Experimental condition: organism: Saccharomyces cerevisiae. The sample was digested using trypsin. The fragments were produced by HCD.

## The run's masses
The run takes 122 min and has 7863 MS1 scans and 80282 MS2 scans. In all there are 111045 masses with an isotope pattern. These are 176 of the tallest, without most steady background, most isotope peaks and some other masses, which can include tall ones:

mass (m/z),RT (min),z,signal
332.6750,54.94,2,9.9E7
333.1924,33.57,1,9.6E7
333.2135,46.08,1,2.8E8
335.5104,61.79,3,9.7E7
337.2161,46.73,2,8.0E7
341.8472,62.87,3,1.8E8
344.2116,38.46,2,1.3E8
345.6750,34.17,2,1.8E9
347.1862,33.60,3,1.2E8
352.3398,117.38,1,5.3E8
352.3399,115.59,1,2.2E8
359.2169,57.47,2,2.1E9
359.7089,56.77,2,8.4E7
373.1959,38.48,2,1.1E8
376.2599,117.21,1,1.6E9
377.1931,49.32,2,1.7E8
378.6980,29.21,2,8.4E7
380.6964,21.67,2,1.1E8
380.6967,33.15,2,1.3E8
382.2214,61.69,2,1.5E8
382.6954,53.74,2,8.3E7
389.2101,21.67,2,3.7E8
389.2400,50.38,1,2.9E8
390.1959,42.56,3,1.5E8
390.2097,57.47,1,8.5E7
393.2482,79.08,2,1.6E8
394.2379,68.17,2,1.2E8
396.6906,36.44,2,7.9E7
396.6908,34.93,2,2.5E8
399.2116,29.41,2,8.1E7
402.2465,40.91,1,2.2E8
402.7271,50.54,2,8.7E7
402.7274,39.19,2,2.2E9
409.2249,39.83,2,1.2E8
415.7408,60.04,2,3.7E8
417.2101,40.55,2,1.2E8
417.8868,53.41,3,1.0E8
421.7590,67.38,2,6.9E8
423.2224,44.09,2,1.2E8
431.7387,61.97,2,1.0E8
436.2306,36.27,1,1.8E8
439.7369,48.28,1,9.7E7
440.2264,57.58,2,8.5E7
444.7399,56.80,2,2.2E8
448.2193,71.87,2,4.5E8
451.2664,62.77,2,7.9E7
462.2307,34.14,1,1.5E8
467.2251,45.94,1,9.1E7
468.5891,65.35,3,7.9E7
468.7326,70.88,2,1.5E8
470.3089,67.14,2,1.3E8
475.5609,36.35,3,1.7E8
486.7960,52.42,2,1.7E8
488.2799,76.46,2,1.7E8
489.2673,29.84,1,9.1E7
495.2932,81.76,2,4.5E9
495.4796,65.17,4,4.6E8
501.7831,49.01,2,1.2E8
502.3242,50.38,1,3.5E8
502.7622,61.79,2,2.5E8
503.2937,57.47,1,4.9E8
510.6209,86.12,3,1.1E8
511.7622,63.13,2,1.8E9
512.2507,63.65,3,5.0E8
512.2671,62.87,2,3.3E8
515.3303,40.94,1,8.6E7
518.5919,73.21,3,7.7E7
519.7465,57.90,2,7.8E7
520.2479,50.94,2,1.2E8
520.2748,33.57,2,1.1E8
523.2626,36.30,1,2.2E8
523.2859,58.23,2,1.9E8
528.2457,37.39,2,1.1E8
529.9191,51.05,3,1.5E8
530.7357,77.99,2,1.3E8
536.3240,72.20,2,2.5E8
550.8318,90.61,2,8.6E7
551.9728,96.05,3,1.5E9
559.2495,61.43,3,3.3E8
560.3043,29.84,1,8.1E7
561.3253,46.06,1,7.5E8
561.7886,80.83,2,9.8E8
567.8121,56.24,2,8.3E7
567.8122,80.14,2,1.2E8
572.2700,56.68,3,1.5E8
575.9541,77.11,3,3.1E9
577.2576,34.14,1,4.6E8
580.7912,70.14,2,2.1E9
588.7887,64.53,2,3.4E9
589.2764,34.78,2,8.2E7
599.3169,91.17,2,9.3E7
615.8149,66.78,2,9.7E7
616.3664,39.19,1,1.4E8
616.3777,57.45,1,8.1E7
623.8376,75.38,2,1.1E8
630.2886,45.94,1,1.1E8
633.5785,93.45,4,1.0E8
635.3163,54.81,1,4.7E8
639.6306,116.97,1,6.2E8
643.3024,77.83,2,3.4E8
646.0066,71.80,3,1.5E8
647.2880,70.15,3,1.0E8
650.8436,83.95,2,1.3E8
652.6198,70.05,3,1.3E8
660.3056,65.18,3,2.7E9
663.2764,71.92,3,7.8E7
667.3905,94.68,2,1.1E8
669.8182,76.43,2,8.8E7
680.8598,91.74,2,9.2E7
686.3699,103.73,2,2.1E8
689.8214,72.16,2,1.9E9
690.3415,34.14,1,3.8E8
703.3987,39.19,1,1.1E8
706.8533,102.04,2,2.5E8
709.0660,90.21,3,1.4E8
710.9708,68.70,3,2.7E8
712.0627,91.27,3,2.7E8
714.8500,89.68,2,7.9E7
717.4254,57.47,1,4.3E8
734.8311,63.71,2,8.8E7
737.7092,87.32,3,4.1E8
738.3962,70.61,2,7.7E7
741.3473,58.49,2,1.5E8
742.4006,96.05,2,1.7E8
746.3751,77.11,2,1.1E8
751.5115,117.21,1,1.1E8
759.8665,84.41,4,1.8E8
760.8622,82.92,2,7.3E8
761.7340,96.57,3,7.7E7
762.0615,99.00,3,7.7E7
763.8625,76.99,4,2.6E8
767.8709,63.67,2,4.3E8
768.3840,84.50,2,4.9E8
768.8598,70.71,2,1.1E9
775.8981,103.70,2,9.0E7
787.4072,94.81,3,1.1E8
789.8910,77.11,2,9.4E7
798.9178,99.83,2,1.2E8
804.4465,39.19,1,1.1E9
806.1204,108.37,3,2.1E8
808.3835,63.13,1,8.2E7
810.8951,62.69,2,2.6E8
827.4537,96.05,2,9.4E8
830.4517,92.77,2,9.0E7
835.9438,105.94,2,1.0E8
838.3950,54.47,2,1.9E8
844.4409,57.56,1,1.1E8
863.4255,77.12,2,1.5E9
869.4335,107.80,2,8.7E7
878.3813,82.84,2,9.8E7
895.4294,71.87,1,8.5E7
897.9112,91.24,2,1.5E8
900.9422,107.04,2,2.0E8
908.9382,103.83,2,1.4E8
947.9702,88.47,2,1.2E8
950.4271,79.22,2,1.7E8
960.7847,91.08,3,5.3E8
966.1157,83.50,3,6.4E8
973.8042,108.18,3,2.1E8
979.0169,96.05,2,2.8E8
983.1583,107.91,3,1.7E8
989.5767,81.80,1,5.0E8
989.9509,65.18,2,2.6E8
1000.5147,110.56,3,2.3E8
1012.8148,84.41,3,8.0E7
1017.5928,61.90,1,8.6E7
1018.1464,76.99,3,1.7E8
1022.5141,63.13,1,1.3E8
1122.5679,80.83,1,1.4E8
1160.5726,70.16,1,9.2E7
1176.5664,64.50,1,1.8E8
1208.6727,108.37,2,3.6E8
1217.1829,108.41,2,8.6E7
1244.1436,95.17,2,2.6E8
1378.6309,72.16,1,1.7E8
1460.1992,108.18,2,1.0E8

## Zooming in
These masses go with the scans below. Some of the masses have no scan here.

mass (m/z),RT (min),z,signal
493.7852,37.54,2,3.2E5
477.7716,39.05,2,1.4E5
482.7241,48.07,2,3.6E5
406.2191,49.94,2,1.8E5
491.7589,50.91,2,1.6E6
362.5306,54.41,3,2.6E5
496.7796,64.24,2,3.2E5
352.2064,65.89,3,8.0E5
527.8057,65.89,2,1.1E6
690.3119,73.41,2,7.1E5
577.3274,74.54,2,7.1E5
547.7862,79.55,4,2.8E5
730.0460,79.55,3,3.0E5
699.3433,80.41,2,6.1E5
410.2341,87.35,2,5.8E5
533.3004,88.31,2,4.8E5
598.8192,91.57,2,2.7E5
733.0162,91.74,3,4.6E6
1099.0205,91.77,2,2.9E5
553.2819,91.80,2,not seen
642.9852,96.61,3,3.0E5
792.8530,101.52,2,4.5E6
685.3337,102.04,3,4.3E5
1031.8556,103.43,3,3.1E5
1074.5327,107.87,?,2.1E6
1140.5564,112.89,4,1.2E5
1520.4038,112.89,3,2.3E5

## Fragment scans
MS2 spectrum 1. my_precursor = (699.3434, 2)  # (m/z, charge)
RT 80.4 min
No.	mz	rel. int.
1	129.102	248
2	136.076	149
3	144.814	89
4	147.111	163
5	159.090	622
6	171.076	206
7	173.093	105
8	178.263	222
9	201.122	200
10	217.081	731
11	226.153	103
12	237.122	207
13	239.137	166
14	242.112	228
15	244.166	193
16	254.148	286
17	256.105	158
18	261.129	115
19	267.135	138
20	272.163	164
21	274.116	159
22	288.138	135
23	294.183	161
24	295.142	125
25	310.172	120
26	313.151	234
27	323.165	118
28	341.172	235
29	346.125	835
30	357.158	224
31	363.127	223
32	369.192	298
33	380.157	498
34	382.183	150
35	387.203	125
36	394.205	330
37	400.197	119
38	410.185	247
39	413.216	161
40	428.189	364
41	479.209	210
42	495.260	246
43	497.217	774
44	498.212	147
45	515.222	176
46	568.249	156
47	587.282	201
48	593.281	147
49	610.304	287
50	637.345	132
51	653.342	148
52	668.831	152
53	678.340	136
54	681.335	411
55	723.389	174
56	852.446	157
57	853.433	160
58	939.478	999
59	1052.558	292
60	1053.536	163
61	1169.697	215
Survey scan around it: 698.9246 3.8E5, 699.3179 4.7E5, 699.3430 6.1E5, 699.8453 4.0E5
Labelled peaks: 147.111: y1 +K, 294.183: y2 +F, 852.446: y7, 939.478: y8 +S, 1052.558: y9 +I, 217.081: b2 +TD, 346.125: b3 +E, 129.102: y1-H2O
Proposed peptides:
1. TDEISETNTIFK [almost certain, 99%]

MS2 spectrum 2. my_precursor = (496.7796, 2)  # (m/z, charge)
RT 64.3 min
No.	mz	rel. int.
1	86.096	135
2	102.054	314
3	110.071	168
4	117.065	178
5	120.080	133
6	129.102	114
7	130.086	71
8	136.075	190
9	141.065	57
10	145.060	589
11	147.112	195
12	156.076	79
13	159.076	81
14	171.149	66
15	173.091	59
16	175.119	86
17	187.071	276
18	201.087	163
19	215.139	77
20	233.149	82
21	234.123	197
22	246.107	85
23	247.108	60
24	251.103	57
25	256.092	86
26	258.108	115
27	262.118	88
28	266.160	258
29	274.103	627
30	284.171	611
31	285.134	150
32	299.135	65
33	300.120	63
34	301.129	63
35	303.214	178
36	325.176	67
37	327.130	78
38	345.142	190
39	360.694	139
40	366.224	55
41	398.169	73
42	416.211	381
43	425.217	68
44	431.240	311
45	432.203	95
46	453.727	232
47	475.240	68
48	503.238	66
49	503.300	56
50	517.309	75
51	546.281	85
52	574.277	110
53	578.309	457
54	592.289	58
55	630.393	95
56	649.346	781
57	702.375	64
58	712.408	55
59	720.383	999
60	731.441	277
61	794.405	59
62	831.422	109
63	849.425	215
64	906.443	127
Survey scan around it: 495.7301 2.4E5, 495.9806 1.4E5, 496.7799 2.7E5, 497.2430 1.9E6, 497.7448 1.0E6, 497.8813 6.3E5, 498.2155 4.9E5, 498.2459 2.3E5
Labelled peaks: 175.119: y1 +R, 303.214: y2 +K, 517.309: y4 +VD, 630.393: y5 +L, 731.441: y6 +T, 366.224: y6 2+, 262.118: b2 +NF, 431.240: y7-NH3 2+, 234.123: a2, 86.096: Imm-L/I, 120.080: Imm-F
Proposed peptides:
1. NFTLVDKR [highly likely, 90%]
Probably mixed in: SGEAAFFHK [z=2] - 145.060: b2, 147.112: y1, 274.103: b3, 284.171: y2, 345.142: b4, 578.309: y4, 649.346: y5, 720.383: y6, 849.425: y7, 906.443: y8

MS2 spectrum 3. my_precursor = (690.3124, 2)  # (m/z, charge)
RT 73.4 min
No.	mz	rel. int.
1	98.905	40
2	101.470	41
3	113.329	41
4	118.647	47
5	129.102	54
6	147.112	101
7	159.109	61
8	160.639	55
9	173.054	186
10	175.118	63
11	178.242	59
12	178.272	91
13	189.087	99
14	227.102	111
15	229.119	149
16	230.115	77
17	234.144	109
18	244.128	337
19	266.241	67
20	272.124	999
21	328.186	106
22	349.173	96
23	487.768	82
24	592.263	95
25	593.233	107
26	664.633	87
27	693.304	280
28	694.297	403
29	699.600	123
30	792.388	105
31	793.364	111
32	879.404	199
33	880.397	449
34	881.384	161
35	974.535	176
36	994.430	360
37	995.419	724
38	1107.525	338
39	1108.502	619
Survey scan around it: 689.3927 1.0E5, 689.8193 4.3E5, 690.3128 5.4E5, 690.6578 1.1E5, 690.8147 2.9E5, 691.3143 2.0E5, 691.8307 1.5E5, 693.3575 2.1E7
Labelled peaks: 147.112: y1 +K, 234.144: y2 +S, 349.173: y3 +D, 593.233: y5 +DQ(+0.98), 694.297: y6 +T, 793.364: y7 +V, 880.397: y8 +S, 995.419: y9 +D, 1108.502: y10 +L, 173.054: b2 +DG, 272.124: b3 +V, 129.102: y1-H2O, 244.128: a3, 229.119: internal-LD, 328.186: internal-VLD
Proposed peptides:
1. DGVLDSVTDQ(+0.98)DSK [more likely than not, 80%]

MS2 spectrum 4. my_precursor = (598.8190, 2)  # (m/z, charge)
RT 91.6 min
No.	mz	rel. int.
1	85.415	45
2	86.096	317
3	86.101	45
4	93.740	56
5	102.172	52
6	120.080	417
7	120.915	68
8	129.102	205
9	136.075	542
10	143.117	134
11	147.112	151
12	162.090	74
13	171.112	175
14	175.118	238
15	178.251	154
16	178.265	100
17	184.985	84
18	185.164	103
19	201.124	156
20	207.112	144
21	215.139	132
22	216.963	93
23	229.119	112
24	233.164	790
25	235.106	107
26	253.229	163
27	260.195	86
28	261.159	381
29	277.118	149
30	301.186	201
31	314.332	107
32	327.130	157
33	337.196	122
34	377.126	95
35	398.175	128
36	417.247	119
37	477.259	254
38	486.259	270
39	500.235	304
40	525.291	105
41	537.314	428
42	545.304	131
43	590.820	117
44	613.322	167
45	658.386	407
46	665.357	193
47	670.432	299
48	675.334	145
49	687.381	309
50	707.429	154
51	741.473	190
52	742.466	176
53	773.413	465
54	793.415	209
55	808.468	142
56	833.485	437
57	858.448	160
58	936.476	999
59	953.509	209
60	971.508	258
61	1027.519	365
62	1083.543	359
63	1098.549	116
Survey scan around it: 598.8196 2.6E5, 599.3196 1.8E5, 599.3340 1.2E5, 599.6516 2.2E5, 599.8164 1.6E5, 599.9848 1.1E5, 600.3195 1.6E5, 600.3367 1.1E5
Labelled peaks: 175.118: y1 +R, 417.247: y3 +LE, 545.304: y4 +Q, 658.386: y5 +L, 773.413: y6 +D, 936.476: y7 +Y, 1083.543: y8 +F, 261.159: b2 +IF, 233.164: a2, 86.096: Imm-L/I, 120.080: Imm-F, 136.075: Imm-Y
Proposed peptides:
1. IFYDLQLER [almost certain, 99%]
Probably mixed in: VASFQETLFR [z=2] - 171.112: b2, 665.357: y5, 793.415: y6, 1027.519: y8, 1098.549: y9

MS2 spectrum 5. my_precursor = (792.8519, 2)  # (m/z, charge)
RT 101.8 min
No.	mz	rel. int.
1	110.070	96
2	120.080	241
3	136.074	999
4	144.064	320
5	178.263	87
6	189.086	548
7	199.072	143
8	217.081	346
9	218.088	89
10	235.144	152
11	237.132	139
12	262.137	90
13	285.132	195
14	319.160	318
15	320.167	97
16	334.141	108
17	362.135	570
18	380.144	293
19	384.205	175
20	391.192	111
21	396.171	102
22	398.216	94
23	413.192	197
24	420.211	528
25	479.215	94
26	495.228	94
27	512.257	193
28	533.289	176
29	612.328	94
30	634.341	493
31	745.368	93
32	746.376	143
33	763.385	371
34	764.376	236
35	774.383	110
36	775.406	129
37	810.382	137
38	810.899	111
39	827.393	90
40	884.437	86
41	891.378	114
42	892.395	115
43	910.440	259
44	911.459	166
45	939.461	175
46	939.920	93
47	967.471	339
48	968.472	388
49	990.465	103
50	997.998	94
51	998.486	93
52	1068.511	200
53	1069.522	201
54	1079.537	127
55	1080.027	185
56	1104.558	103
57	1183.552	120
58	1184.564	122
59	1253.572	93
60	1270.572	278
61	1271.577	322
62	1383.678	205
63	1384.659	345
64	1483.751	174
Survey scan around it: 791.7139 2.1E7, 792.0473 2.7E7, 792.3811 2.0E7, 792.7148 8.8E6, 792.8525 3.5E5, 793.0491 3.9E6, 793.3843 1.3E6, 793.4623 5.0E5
Labelled peaks: no assignments
Proposed peptides: no reliable match
Seems to contain ions of: DTYVQFHVLSDTGFETLTGDK [z=3] - 217.081: b2, 319.160: y3, 380.144: b3, 420.211: y4, 479.215: b4, 533.289: y5, 634.341: y6, 763.385: y7, 967.471: y9, 990.465: b8, 1183.552: y11, 1270.572: y12

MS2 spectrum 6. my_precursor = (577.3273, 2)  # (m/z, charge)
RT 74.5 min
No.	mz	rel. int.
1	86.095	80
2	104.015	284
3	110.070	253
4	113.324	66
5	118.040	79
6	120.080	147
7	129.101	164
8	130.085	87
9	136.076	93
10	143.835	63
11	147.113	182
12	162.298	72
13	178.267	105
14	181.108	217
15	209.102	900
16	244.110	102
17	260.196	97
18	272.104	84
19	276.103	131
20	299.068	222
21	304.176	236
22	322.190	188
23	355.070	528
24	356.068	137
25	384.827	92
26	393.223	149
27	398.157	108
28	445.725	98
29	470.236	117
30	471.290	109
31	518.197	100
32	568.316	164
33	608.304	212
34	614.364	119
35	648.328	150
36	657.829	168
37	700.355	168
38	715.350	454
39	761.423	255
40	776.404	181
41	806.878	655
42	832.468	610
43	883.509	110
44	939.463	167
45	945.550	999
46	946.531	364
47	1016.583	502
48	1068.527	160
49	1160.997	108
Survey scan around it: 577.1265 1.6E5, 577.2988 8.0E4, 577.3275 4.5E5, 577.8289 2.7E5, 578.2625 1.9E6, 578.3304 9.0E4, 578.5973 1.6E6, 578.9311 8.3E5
Labelled peaks: 614.364: y6, 761.423: y7 +F, 832.468: y8 +A, 945.550: y9 +I, 1016.583: y10 +A, 209.102: b2 +HA, 322.190: b3 +I, 393.223: b4 +A, 304.176: b3-H2O, 181.108: a2, 568.316: precursor-H2O 2+, 86.095: Imm-L/I, 110.070: Imm-H, 120.080: Imm-F
Proposed peptides:
1. HAIAFASIAPR [almost certain, 99%]

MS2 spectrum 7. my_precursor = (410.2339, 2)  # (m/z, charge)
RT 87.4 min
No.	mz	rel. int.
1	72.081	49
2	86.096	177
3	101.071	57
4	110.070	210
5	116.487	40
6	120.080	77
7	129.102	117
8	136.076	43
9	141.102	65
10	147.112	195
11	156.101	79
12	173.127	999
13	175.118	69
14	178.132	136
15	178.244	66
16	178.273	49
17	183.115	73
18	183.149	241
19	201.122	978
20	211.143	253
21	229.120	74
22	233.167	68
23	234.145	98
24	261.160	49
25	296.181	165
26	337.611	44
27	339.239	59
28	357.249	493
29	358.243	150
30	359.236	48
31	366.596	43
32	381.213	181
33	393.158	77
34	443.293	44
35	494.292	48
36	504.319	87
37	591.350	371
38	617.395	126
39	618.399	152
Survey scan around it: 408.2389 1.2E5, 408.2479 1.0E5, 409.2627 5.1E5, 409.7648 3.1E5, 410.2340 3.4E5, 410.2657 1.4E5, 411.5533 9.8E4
Labelled peaks: 147.112: y1 +K, 234.145: y2 +S, 381.213: y3 +F, 494.292: y4 +L, 591.350: y5 +P, 296.181: y5 2+, 229.120: b2 +DI, 129.102: y1-H2O, 201.122: a2, 86.096: Imm-L/I, 120.080: Imm-F
Proposed peptides:
1. DIPLFSK [highly likely, 85%]

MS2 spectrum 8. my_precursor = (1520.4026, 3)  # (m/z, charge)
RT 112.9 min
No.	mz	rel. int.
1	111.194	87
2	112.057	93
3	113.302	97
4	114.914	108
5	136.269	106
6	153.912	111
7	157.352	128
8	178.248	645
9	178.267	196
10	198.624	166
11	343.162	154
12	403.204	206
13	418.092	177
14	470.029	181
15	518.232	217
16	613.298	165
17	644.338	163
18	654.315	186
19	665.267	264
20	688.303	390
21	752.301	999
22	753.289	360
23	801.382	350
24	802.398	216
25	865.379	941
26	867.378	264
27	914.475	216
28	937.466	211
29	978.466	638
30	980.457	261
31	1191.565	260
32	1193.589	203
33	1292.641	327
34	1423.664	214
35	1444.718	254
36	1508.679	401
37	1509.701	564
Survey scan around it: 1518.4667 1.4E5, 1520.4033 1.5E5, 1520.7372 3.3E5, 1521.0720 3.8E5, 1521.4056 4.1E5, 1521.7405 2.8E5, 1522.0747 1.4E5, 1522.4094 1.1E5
Labelled peaks: 403.204: y3 +NNR, 518.232: y4 +D, 665.267: y5 +M(+15.99), 752.301: y6 +S, 865.379: y7 +L, 978.466: y8 +I, 1191.565: y10 +NV, 1292.641: y11 +T, 1508.679: y13 +SE, 343.162: b3 +LDN, 688.303: y6-CH4SO, 801.382: y7-CH4SO, 802.398: y14-H2O 2+, 937.466: b8-NH3
Proposed peptides:
1. LDNLQQEIDFLTALYQAELSQM(+15.99)QTQISETNVILSM(+15.99)DNNR [highly likely, 90%]

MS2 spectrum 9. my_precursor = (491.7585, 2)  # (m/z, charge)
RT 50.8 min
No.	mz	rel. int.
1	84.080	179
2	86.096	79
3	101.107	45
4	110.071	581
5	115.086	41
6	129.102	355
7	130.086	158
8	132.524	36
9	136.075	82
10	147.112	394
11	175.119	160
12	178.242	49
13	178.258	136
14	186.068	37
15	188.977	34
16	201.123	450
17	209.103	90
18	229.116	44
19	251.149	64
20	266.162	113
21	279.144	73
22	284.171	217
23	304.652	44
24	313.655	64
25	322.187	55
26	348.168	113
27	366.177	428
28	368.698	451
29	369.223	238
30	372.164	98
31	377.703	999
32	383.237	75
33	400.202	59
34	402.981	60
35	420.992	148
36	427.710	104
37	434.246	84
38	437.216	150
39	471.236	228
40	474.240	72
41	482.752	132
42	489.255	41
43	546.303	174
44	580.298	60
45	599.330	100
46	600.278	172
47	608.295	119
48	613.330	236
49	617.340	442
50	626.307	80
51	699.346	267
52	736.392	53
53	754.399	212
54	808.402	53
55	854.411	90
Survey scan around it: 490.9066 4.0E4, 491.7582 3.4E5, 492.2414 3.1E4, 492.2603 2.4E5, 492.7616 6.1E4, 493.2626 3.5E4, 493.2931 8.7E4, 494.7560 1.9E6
Labelled peaks: 147.112: y1 +K, 284.171: y2 +H, 383.237: y3 +V, 546.303: y4 +Y, 617.340: y5 +A, 754.399: y6 +H, 377.703: y6 2+, 434.246: y7 2+ +I, 229.116: b2 +DI, 366.177: b3 +H, 437.216: b4 +A, 600.278: b5 +Y, 699.346: b6 +V, 129.102: y1-H2O, 130.086: y1-NH3, 266.162: y2-H2O, 348.168: b3-H2O, 201.123: a2, 482.752: precursor-H2O 2+, 209.103: internal-HA, 251.149: internal-IH, 322.187: internal-IHA, 372.164: internal-HAY, 471.236: internal-HAYV, 84.080: Imm-K-NH3, 86.096: Imm-L/I, 101.107: Imm-K, 110.071: Imm-H, 136.075: Imm-Y
Proposed peptides:
1. DIHAYVHK [almost certain, 99%]

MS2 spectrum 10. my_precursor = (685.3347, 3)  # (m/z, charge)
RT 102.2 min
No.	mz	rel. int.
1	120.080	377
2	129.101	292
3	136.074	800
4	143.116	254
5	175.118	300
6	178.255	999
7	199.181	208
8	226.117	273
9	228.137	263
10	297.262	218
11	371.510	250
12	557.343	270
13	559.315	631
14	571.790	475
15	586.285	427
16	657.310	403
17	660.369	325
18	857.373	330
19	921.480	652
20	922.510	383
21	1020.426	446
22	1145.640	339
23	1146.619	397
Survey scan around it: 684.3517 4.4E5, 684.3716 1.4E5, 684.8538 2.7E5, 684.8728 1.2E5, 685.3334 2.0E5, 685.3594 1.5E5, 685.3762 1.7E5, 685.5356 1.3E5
Labelled peaks: 175.118: y1 +R, 559.315: y5, 660.369: y6 +T, 921.480: y8 +NF, 857.373: b7, 1020.426: b8 +Y, 228.137: y4-NH3 2+, 120.080: Imm-F, 136.074: Imm-Y
Proposed peptides:
1. SDKYSEFYINFTSSLPR [highly likely, 90%]

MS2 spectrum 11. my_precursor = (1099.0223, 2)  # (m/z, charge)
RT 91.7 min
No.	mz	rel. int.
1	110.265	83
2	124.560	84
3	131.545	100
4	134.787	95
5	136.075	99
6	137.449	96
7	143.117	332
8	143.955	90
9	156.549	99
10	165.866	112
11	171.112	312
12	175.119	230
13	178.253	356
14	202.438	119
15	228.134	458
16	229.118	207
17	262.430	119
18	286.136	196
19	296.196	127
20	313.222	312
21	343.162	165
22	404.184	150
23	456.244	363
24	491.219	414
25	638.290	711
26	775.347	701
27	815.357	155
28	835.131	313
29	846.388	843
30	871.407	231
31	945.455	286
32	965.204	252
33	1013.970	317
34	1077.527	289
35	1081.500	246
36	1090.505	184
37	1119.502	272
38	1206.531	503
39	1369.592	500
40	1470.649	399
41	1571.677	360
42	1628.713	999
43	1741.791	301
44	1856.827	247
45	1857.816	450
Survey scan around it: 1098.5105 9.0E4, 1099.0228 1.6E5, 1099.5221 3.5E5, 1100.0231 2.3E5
Labelled peaks: 175.119: y1 +R, 404.184: y3 +ND, 491.219: y4 +S, 638.290: y5 +F, 775.347: y6 +H, 846.388: y7 +A, 945.455: y8 +V, 1119.502: y9 +C[+71.0371], 1206.531: y10 +S, 1369.592: y11 +Y, 1470.649: y12 +T, 1571.677: y13 +T, 1628.713: y14 +G, 1741.791: y15 +L, 871.407: y15 2+, 1856.827: y16 +D, 1013.970: y18 2+ +GI, 171.112: b2 +AV, 228.134: b3 +G, 456.244: b5 +ID, 143.117: a2, 1090.505: precursor-NH3 2+, 229.118: internal-ID, 136.075: Imm-Y, 1857.816: y16 iso1
Proposed peptides:
1. AVGIDLGTTYSC[+71.0371]VAHFSNDR [highly likely, 90%]

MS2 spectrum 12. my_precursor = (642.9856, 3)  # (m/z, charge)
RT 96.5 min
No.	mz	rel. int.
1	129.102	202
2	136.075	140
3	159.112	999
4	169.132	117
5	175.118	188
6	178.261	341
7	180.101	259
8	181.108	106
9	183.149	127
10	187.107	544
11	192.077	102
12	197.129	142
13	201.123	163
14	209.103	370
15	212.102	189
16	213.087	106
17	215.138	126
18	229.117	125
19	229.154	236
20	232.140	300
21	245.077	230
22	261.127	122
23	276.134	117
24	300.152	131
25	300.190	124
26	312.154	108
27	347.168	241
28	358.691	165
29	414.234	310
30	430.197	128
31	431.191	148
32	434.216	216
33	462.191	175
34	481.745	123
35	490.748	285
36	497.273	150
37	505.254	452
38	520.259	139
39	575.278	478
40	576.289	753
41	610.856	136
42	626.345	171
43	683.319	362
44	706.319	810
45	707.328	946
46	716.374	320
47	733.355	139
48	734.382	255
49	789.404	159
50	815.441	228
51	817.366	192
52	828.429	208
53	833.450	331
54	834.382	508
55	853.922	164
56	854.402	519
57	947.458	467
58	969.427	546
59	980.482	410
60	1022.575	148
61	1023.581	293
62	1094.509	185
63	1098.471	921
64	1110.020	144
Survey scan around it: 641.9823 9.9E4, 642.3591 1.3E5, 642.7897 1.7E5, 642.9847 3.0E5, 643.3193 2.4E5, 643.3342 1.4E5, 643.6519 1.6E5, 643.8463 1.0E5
Labelled peaks: 175.118: y1 +R, 232.140: y2 +G, 347.168: y3 +D, 462.191: y4 +D, 575.278: y5 +L, 706.319: y6 +M, 834.382: y7 +Q, 947.458: y8 +L, 1094.509: y9 +M(+15.99), 209.103: b2 +AH, 520.259: b5 +PDV, 734.382: b7 +LT, 833.450: b8 +V, 980.482: b9 +M(+15.99), 490.748: b9 2+, 817.366: y7-NH3, 716.374: b7-H2O, 358.691: b7-H2O 2+, 815.441: b8-H2O, 481.745: b9-H2O 2+, 181.108: a2, 312.154: internal-PDV
Proposed peptides:
1. AHPDVLTVM(+15.99)LQMLDDGR [almost certain, 99%]

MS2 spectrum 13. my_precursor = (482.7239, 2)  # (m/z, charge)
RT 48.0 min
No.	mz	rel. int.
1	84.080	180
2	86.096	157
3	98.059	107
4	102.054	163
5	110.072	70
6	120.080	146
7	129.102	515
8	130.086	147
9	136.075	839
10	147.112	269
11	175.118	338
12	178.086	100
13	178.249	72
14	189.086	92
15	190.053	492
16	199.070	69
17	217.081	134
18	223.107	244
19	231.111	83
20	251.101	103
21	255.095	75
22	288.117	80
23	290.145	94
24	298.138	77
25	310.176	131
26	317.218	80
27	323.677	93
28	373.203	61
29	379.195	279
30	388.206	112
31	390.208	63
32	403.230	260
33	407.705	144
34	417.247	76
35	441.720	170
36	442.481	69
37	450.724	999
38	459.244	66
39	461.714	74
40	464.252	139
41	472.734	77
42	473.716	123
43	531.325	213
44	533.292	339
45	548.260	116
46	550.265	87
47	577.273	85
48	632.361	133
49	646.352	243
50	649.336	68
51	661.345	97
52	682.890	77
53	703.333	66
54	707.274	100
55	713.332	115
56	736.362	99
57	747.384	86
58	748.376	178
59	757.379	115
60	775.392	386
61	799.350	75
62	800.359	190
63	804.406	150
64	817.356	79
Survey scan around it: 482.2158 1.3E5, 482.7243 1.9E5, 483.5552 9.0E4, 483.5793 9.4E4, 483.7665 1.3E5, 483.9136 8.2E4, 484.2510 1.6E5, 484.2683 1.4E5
Labelled peaks: 175.118: y1 +R, 290.145: y2 +D, 403.230: y3 +L, 531.325: y4 +K, 646.352: y5 +D, 323.677: y5 2+, 775.392: y6 +E, 190.053: b1 +(+42.01)-M(+15.99), 757.379: y6-H2O, 379.195: y6-H2O 2+, 255.095: b2-CH4SO, 450.724: precursor-CH4SO 2+, 473.716: precursor-H2O 2+, 84.080: Imm-K-NH3, 86.096: Imm-L/I, 102.054: Imm-E
Proposed peptides:
1. (+42.01)-M(+15.99)EDKLDR [almost certain, 99%]

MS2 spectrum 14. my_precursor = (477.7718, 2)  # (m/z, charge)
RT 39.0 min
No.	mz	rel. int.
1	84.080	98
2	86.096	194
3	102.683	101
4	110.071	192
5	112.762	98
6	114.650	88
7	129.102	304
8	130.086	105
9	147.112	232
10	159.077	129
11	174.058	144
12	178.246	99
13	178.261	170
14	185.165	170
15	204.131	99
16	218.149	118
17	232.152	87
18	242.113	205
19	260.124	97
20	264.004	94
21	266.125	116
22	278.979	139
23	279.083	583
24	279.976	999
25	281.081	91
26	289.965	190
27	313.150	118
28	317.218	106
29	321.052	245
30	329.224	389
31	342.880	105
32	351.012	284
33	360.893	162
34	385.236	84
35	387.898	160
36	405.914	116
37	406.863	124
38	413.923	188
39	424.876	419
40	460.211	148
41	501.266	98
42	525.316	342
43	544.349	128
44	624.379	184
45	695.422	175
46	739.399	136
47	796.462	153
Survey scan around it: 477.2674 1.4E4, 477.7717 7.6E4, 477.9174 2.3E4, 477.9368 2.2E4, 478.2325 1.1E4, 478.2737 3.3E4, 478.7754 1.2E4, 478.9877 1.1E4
Labelled peaks: 218.149: y2 +KA, 317.218: y3 +V, 525.316: y5 +AH, 624.379: y6 +V, 695.422: y7 +A, 796.462: y8 +T, 159.077: b2 +SA, 260.124: b3 +T, 501.266: b6 +AVA, 242.113: b3-H2O, 313.150: b4-H2O, 84.080: Imm-K-NH3, 110.071: Imm-H
Proposed peptides:
1. SATAVAHVKA [almost certain, 99%]

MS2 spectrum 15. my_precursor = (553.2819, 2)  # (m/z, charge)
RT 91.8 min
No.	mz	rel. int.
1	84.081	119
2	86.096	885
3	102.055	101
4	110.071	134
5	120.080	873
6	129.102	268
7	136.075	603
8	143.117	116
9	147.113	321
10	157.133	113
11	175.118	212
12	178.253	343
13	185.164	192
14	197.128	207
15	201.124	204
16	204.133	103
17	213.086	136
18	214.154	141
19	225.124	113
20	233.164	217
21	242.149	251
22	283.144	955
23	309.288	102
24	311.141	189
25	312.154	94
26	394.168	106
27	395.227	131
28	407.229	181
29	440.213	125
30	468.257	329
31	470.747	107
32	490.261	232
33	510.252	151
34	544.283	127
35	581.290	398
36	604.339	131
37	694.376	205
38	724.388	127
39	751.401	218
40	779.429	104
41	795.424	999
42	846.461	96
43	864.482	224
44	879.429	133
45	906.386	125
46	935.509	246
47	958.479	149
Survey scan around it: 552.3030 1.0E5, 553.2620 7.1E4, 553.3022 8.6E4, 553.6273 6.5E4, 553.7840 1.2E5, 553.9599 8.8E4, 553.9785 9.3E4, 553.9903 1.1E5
Labelled peaks: 147.113: y1 +K, 395.227: y3 +TF, 510.252: y4 +D, 581.290: y5 +A, 694.376: y6 +I, 795.424: y7 +T, 958.479: y8 +Y, 311.141: b2 +FY, 129.102: y1-H2O, 470.747: y8-H2O 2+, 283.144: a2, 544.283: precursor-H2O 2+, 84.081: Imm-K-NH3, 86.096: Imm-L/I, 120.080: Imm-F, 136.075: Imm-Y
Proposed peptides:
1. FYTIADTFK [almost certain, 99%]

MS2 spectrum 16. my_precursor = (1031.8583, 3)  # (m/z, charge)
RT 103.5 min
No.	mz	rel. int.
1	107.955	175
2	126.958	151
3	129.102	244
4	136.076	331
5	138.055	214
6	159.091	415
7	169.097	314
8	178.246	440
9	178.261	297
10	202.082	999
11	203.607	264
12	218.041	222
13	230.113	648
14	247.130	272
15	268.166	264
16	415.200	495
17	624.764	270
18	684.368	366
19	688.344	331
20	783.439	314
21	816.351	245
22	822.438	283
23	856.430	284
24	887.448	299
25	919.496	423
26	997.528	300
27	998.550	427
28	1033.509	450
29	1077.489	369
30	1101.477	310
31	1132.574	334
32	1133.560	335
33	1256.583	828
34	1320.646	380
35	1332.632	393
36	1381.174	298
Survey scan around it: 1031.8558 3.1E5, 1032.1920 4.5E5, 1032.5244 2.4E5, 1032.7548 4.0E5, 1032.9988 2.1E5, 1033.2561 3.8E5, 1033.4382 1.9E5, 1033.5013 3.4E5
Labelled peaks: 1132.574: y9, 1320.646: y11 +TS, 822.438: y14 2+ +PIL, 919.496: y16 2+ +PP, 997.528: y17 2+ +R, 202.082: b2 +SN, 1256.583: b11, 887.448: b16 2+, 129.102: y1-H2O, 159.091: Imm-W
Proposed peptides:
1. SNMTSTNQHVRPPPILTSPNDFLNWVK [about even, 60%]

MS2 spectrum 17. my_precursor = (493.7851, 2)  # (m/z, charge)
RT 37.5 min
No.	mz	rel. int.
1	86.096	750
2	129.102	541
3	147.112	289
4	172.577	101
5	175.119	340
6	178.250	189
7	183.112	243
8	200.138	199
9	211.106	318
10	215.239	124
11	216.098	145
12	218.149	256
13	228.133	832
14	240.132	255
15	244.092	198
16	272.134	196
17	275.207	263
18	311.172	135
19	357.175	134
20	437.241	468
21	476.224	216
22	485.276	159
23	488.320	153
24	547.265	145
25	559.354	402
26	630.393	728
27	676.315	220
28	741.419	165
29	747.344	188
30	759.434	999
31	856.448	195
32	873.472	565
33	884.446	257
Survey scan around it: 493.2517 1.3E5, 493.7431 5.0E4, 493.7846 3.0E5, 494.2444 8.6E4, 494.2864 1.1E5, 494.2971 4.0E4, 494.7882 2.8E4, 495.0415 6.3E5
Labelled peaks: 147.112: y1 +K, 275.207: y2 +K, 488.320: y4 +NV, 559.354: y5 +A, 630.393: y6 +A, 759.434: y7 +E, 873.472: y8 +N, 437.241: y8 2+, 228.133: b2 +LN, 357.175: b3 +E, 129.102: y1-H2O, 741.419: y7-H2O, 856.448: y8-NH3, 211.106: b2-NH3, 200.138: a2, 216.098: internal-NE-CO, 244.092: internal-NE, 86.096: Imm-L/I
Proposed peptides:
1. LNEAANVKK [almost certain, 99%]

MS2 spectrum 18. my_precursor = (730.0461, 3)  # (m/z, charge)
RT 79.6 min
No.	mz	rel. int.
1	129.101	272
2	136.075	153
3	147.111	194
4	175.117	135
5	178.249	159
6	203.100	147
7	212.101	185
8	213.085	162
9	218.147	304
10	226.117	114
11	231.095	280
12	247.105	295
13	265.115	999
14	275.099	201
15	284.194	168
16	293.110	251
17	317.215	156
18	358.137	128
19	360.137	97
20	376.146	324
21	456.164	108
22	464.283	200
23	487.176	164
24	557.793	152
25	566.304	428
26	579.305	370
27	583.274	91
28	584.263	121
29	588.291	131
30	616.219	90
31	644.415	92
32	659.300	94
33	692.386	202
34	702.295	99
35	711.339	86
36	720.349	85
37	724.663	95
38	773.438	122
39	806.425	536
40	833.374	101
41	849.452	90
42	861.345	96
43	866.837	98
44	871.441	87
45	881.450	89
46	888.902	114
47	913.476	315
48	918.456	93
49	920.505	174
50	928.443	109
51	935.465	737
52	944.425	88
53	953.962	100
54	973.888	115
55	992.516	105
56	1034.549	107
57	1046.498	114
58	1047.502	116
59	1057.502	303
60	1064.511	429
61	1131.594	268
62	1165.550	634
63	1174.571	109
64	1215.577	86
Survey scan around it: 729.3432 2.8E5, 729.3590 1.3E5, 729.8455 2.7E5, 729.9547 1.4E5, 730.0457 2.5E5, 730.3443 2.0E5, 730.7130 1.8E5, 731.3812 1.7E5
Labelled peaks: 175.117: y1 +R, 773.438: y6, 920.505: y7 +F, 1034.549: y8 +N, 1131.594: y9 +P, 566.304: y9 2+, 871.441: b8, 928.443: b9 +G, 1057.502: b10 +E, 557.793: y9-NH3 2+, 226.117: b2-H2O
Proposed peptides:
1. KDLGQTVEGEPNFEIDIKR [highly likely, 90%]

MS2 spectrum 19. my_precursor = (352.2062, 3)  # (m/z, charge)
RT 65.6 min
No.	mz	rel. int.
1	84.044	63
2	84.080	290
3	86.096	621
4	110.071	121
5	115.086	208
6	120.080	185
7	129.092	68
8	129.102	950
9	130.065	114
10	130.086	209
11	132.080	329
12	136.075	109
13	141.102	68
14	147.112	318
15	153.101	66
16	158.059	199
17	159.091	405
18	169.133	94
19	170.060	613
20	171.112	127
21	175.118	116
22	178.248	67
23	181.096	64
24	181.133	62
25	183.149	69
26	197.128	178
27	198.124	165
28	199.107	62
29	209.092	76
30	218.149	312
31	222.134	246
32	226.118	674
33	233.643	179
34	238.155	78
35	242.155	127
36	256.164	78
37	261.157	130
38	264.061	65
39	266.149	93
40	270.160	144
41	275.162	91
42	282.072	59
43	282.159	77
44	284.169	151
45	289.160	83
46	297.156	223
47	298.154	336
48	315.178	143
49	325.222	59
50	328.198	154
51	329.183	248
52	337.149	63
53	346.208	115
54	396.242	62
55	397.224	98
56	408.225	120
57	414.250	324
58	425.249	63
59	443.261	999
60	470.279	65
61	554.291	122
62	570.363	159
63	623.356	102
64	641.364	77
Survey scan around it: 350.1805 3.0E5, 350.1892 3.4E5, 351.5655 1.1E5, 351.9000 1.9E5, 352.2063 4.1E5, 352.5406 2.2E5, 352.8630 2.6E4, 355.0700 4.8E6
Labelled peaks: 147.112: y1 +K, 218.149: y2 +A, 346.208: y3 +Q, 443.261: y4 +P, 222.134: y4 2+, 641.364: y6 +PT, 315.178: b2 +WK, 414.250: b3 +V, 129.102: y1-H2O, 130.086: y1-NH3, 328.198: y3-H2O, 329.183: y3-NH3, 425.249: y4-H2O, 623.356: y6-H2O, 298.154: b2-NH3, 396.242: b3-H2O, 397.224: b3-NH3, 297.156: internal-PQA, 325.222: internal-KVP, 84.044: Imm-Q-NH3, 84.080: Imm-K-NH3, 159.091: Imm-W
Proposed peptides:
1. WKVPTPQAK [almost certain, 99%]

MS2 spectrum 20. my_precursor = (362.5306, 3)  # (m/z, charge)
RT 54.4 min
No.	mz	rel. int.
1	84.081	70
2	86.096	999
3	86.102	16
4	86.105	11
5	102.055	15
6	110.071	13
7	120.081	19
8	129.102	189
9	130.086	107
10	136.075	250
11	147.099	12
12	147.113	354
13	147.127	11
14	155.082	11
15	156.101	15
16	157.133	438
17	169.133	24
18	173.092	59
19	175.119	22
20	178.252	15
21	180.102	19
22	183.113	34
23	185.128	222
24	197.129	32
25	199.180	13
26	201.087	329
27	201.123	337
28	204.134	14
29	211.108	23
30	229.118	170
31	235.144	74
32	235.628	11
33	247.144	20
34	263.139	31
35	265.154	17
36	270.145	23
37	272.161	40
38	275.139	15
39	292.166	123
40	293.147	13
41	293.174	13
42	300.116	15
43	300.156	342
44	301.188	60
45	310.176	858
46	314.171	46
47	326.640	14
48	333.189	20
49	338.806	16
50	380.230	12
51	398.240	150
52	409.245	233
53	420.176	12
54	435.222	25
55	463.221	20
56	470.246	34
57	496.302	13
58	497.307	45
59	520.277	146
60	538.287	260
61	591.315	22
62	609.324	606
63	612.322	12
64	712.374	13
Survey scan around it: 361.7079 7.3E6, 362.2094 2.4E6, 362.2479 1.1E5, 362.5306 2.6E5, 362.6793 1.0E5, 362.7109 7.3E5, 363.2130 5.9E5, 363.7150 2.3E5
Labelled peaks: 175.119: y1 +R, 333.189: y3 +GT, 470.246: y4 +H, 235.628: y4 2+, 292.166: y5 2+ +I, 712.374: y6 +E, 199.180: a2, 86.096: Imm-L/I, 102.055: Imm-E, 110.071: Imm-H
Proposed peptides:
1. ILM(+15.99)EIHGTR [highly likely, 90%]

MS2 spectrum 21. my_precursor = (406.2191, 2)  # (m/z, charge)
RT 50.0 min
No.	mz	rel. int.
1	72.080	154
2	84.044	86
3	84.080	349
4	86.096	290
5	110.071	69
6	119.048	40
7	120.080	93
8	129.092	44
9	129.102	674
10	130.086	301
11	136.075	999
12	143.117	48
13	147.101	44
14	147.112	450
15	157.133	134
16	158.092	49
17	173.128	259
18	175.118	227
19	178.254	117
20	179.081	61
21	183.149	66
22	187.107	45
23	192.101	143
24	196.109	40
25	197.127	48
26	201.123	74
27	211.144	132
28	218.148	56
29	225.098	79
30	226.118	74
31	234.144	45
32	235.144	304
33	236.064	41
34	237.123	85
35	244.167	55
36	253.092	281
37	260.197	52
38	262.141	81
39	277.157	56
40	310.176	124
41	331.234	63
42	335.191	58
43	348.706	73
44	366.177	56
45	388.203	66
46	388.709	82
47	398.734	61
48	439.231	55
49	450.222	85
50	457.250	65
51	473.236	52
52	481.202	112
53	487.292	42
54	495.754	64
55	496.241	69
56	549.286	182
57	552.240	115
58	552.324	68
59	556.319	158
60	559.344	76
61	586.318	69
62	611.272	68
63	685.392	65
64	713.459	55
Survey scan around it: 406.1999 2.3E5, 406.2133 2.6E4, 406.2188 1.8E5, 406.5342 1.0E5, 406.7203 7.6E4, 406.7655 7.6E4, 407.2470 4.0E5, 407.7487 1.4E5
Labelled peaks: 147.112: y1 +K, 260.197: y2 +L, 331.234: y3 +A, 559.344: y5 +ID, 348.706: y6 2+ +H, 253.092: b2 +DH, 366.177: b3 +I, 481.202: b4 +D, 552.240: b5 +A, 129.102: y1-H2O, 130.086: y1-NH3, 225.098: a2, 84.080: Imm-K-NH3, 86.096: Imm-L/I, 110.071: Imm-H
Proposed peptides:
1. DHIDALK [almost certain, 99%]

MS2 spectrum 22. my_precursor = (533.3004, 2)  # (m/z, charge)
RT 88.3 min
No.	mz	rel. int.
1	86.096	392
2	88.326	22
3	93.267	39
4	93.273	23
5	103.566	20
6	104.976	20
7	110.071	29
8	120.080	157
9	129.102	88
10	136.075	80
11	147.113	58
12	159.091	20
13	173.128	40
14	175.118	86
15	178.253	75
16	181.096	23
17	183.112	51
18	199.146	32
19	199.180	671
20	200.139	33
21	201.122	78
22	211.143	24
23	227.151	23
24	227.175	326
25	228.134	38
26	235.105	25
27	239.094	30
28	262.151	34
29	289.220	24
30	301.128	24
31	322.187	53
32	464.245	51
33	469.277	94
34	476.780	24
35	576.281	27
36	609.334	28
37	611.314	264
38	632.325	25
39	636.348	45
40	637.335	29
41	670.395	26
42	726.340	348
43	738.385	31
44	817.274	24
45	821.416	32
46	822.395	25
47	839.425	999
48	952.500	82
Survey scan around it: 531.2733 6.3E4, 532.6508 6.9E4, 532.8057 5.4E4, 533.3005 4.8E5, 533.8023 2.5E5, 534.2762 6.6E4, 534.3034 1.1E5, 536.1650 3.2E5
Labelled peaks: 175.118: y1 +R, 262.151: y2 +S, 464.245: y4 +TT, 611.314: y5 +F, 726.340: y6 +D, 839.425: y7 +L, 952.500: y8 +I, 227.175: b2 +II, 821.416: y7-H2O, 822.395: y7-NH3, 199.180: a2, 86.096: Imm-L/I, 120.080: Imm-F
Proposed peptides:
1. IILDFTTSR [almost certain, 99%]

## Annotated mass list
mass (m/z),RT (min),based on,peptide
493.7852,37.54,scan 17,LNEAANVKK
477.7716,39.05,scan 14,SATAVAHVKA
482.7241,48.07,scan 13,(+42.01)-M(+15.99)EDKLDR
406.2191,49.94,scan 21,DHIDALK
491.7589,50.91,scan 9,DIHAYVHK
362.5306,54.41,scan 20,ILM(+15.99)EIHGTR
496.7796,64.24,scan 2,NFTLVDKR
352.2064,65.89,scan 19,WKVPTPQAK
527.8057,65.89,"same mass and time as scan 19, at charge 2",WKVPTPQAK
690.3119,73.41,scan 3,DGVLDSVTDQ(+0.98)DSK (uncertain)
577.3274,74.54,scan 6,HAIAFASIAPR
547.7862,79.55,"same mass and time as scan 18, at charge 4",KDLGQTVEGEPNFEIDIKR
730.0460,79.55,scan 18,KDLGQTVEGEPNFEIDIKR
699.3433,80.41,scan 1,TDEISETNTIFK
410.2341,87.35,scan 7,DIPLFSK
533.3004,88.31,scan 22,IILDFTTSR
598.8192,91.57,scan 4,IFYDLQLER
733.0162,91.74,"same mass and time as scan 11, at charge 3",AVGIDLGTTYSC[+71.0371]VAHFSNDR
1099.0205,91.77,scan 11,AVGIDLGTTYSC[+71.0371]VAHFSNDR
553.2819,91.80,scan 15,FYTIADTFK
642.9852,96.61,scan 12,AHPDVLTVM(+15.99)LQMLDDGR
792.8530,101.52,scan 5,unassigned
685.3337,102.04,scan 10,SDKYSEFYINFTSSLPR
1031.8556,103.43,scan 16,SNMTSTNQHVRPPPILTSPNDFLNWVK (uncertain)
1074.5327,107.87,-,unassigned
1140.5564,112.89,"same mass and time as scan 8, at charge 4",LDNLQQEIDFLTALYQAELSQM(+15.99)QTQISETNVILSM(+15.99)DNNR
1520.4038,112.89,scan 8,LDNLQQEIDFLTALYQAELSQM(+15.99)QTQISETNVILSM(+15.99)DNNR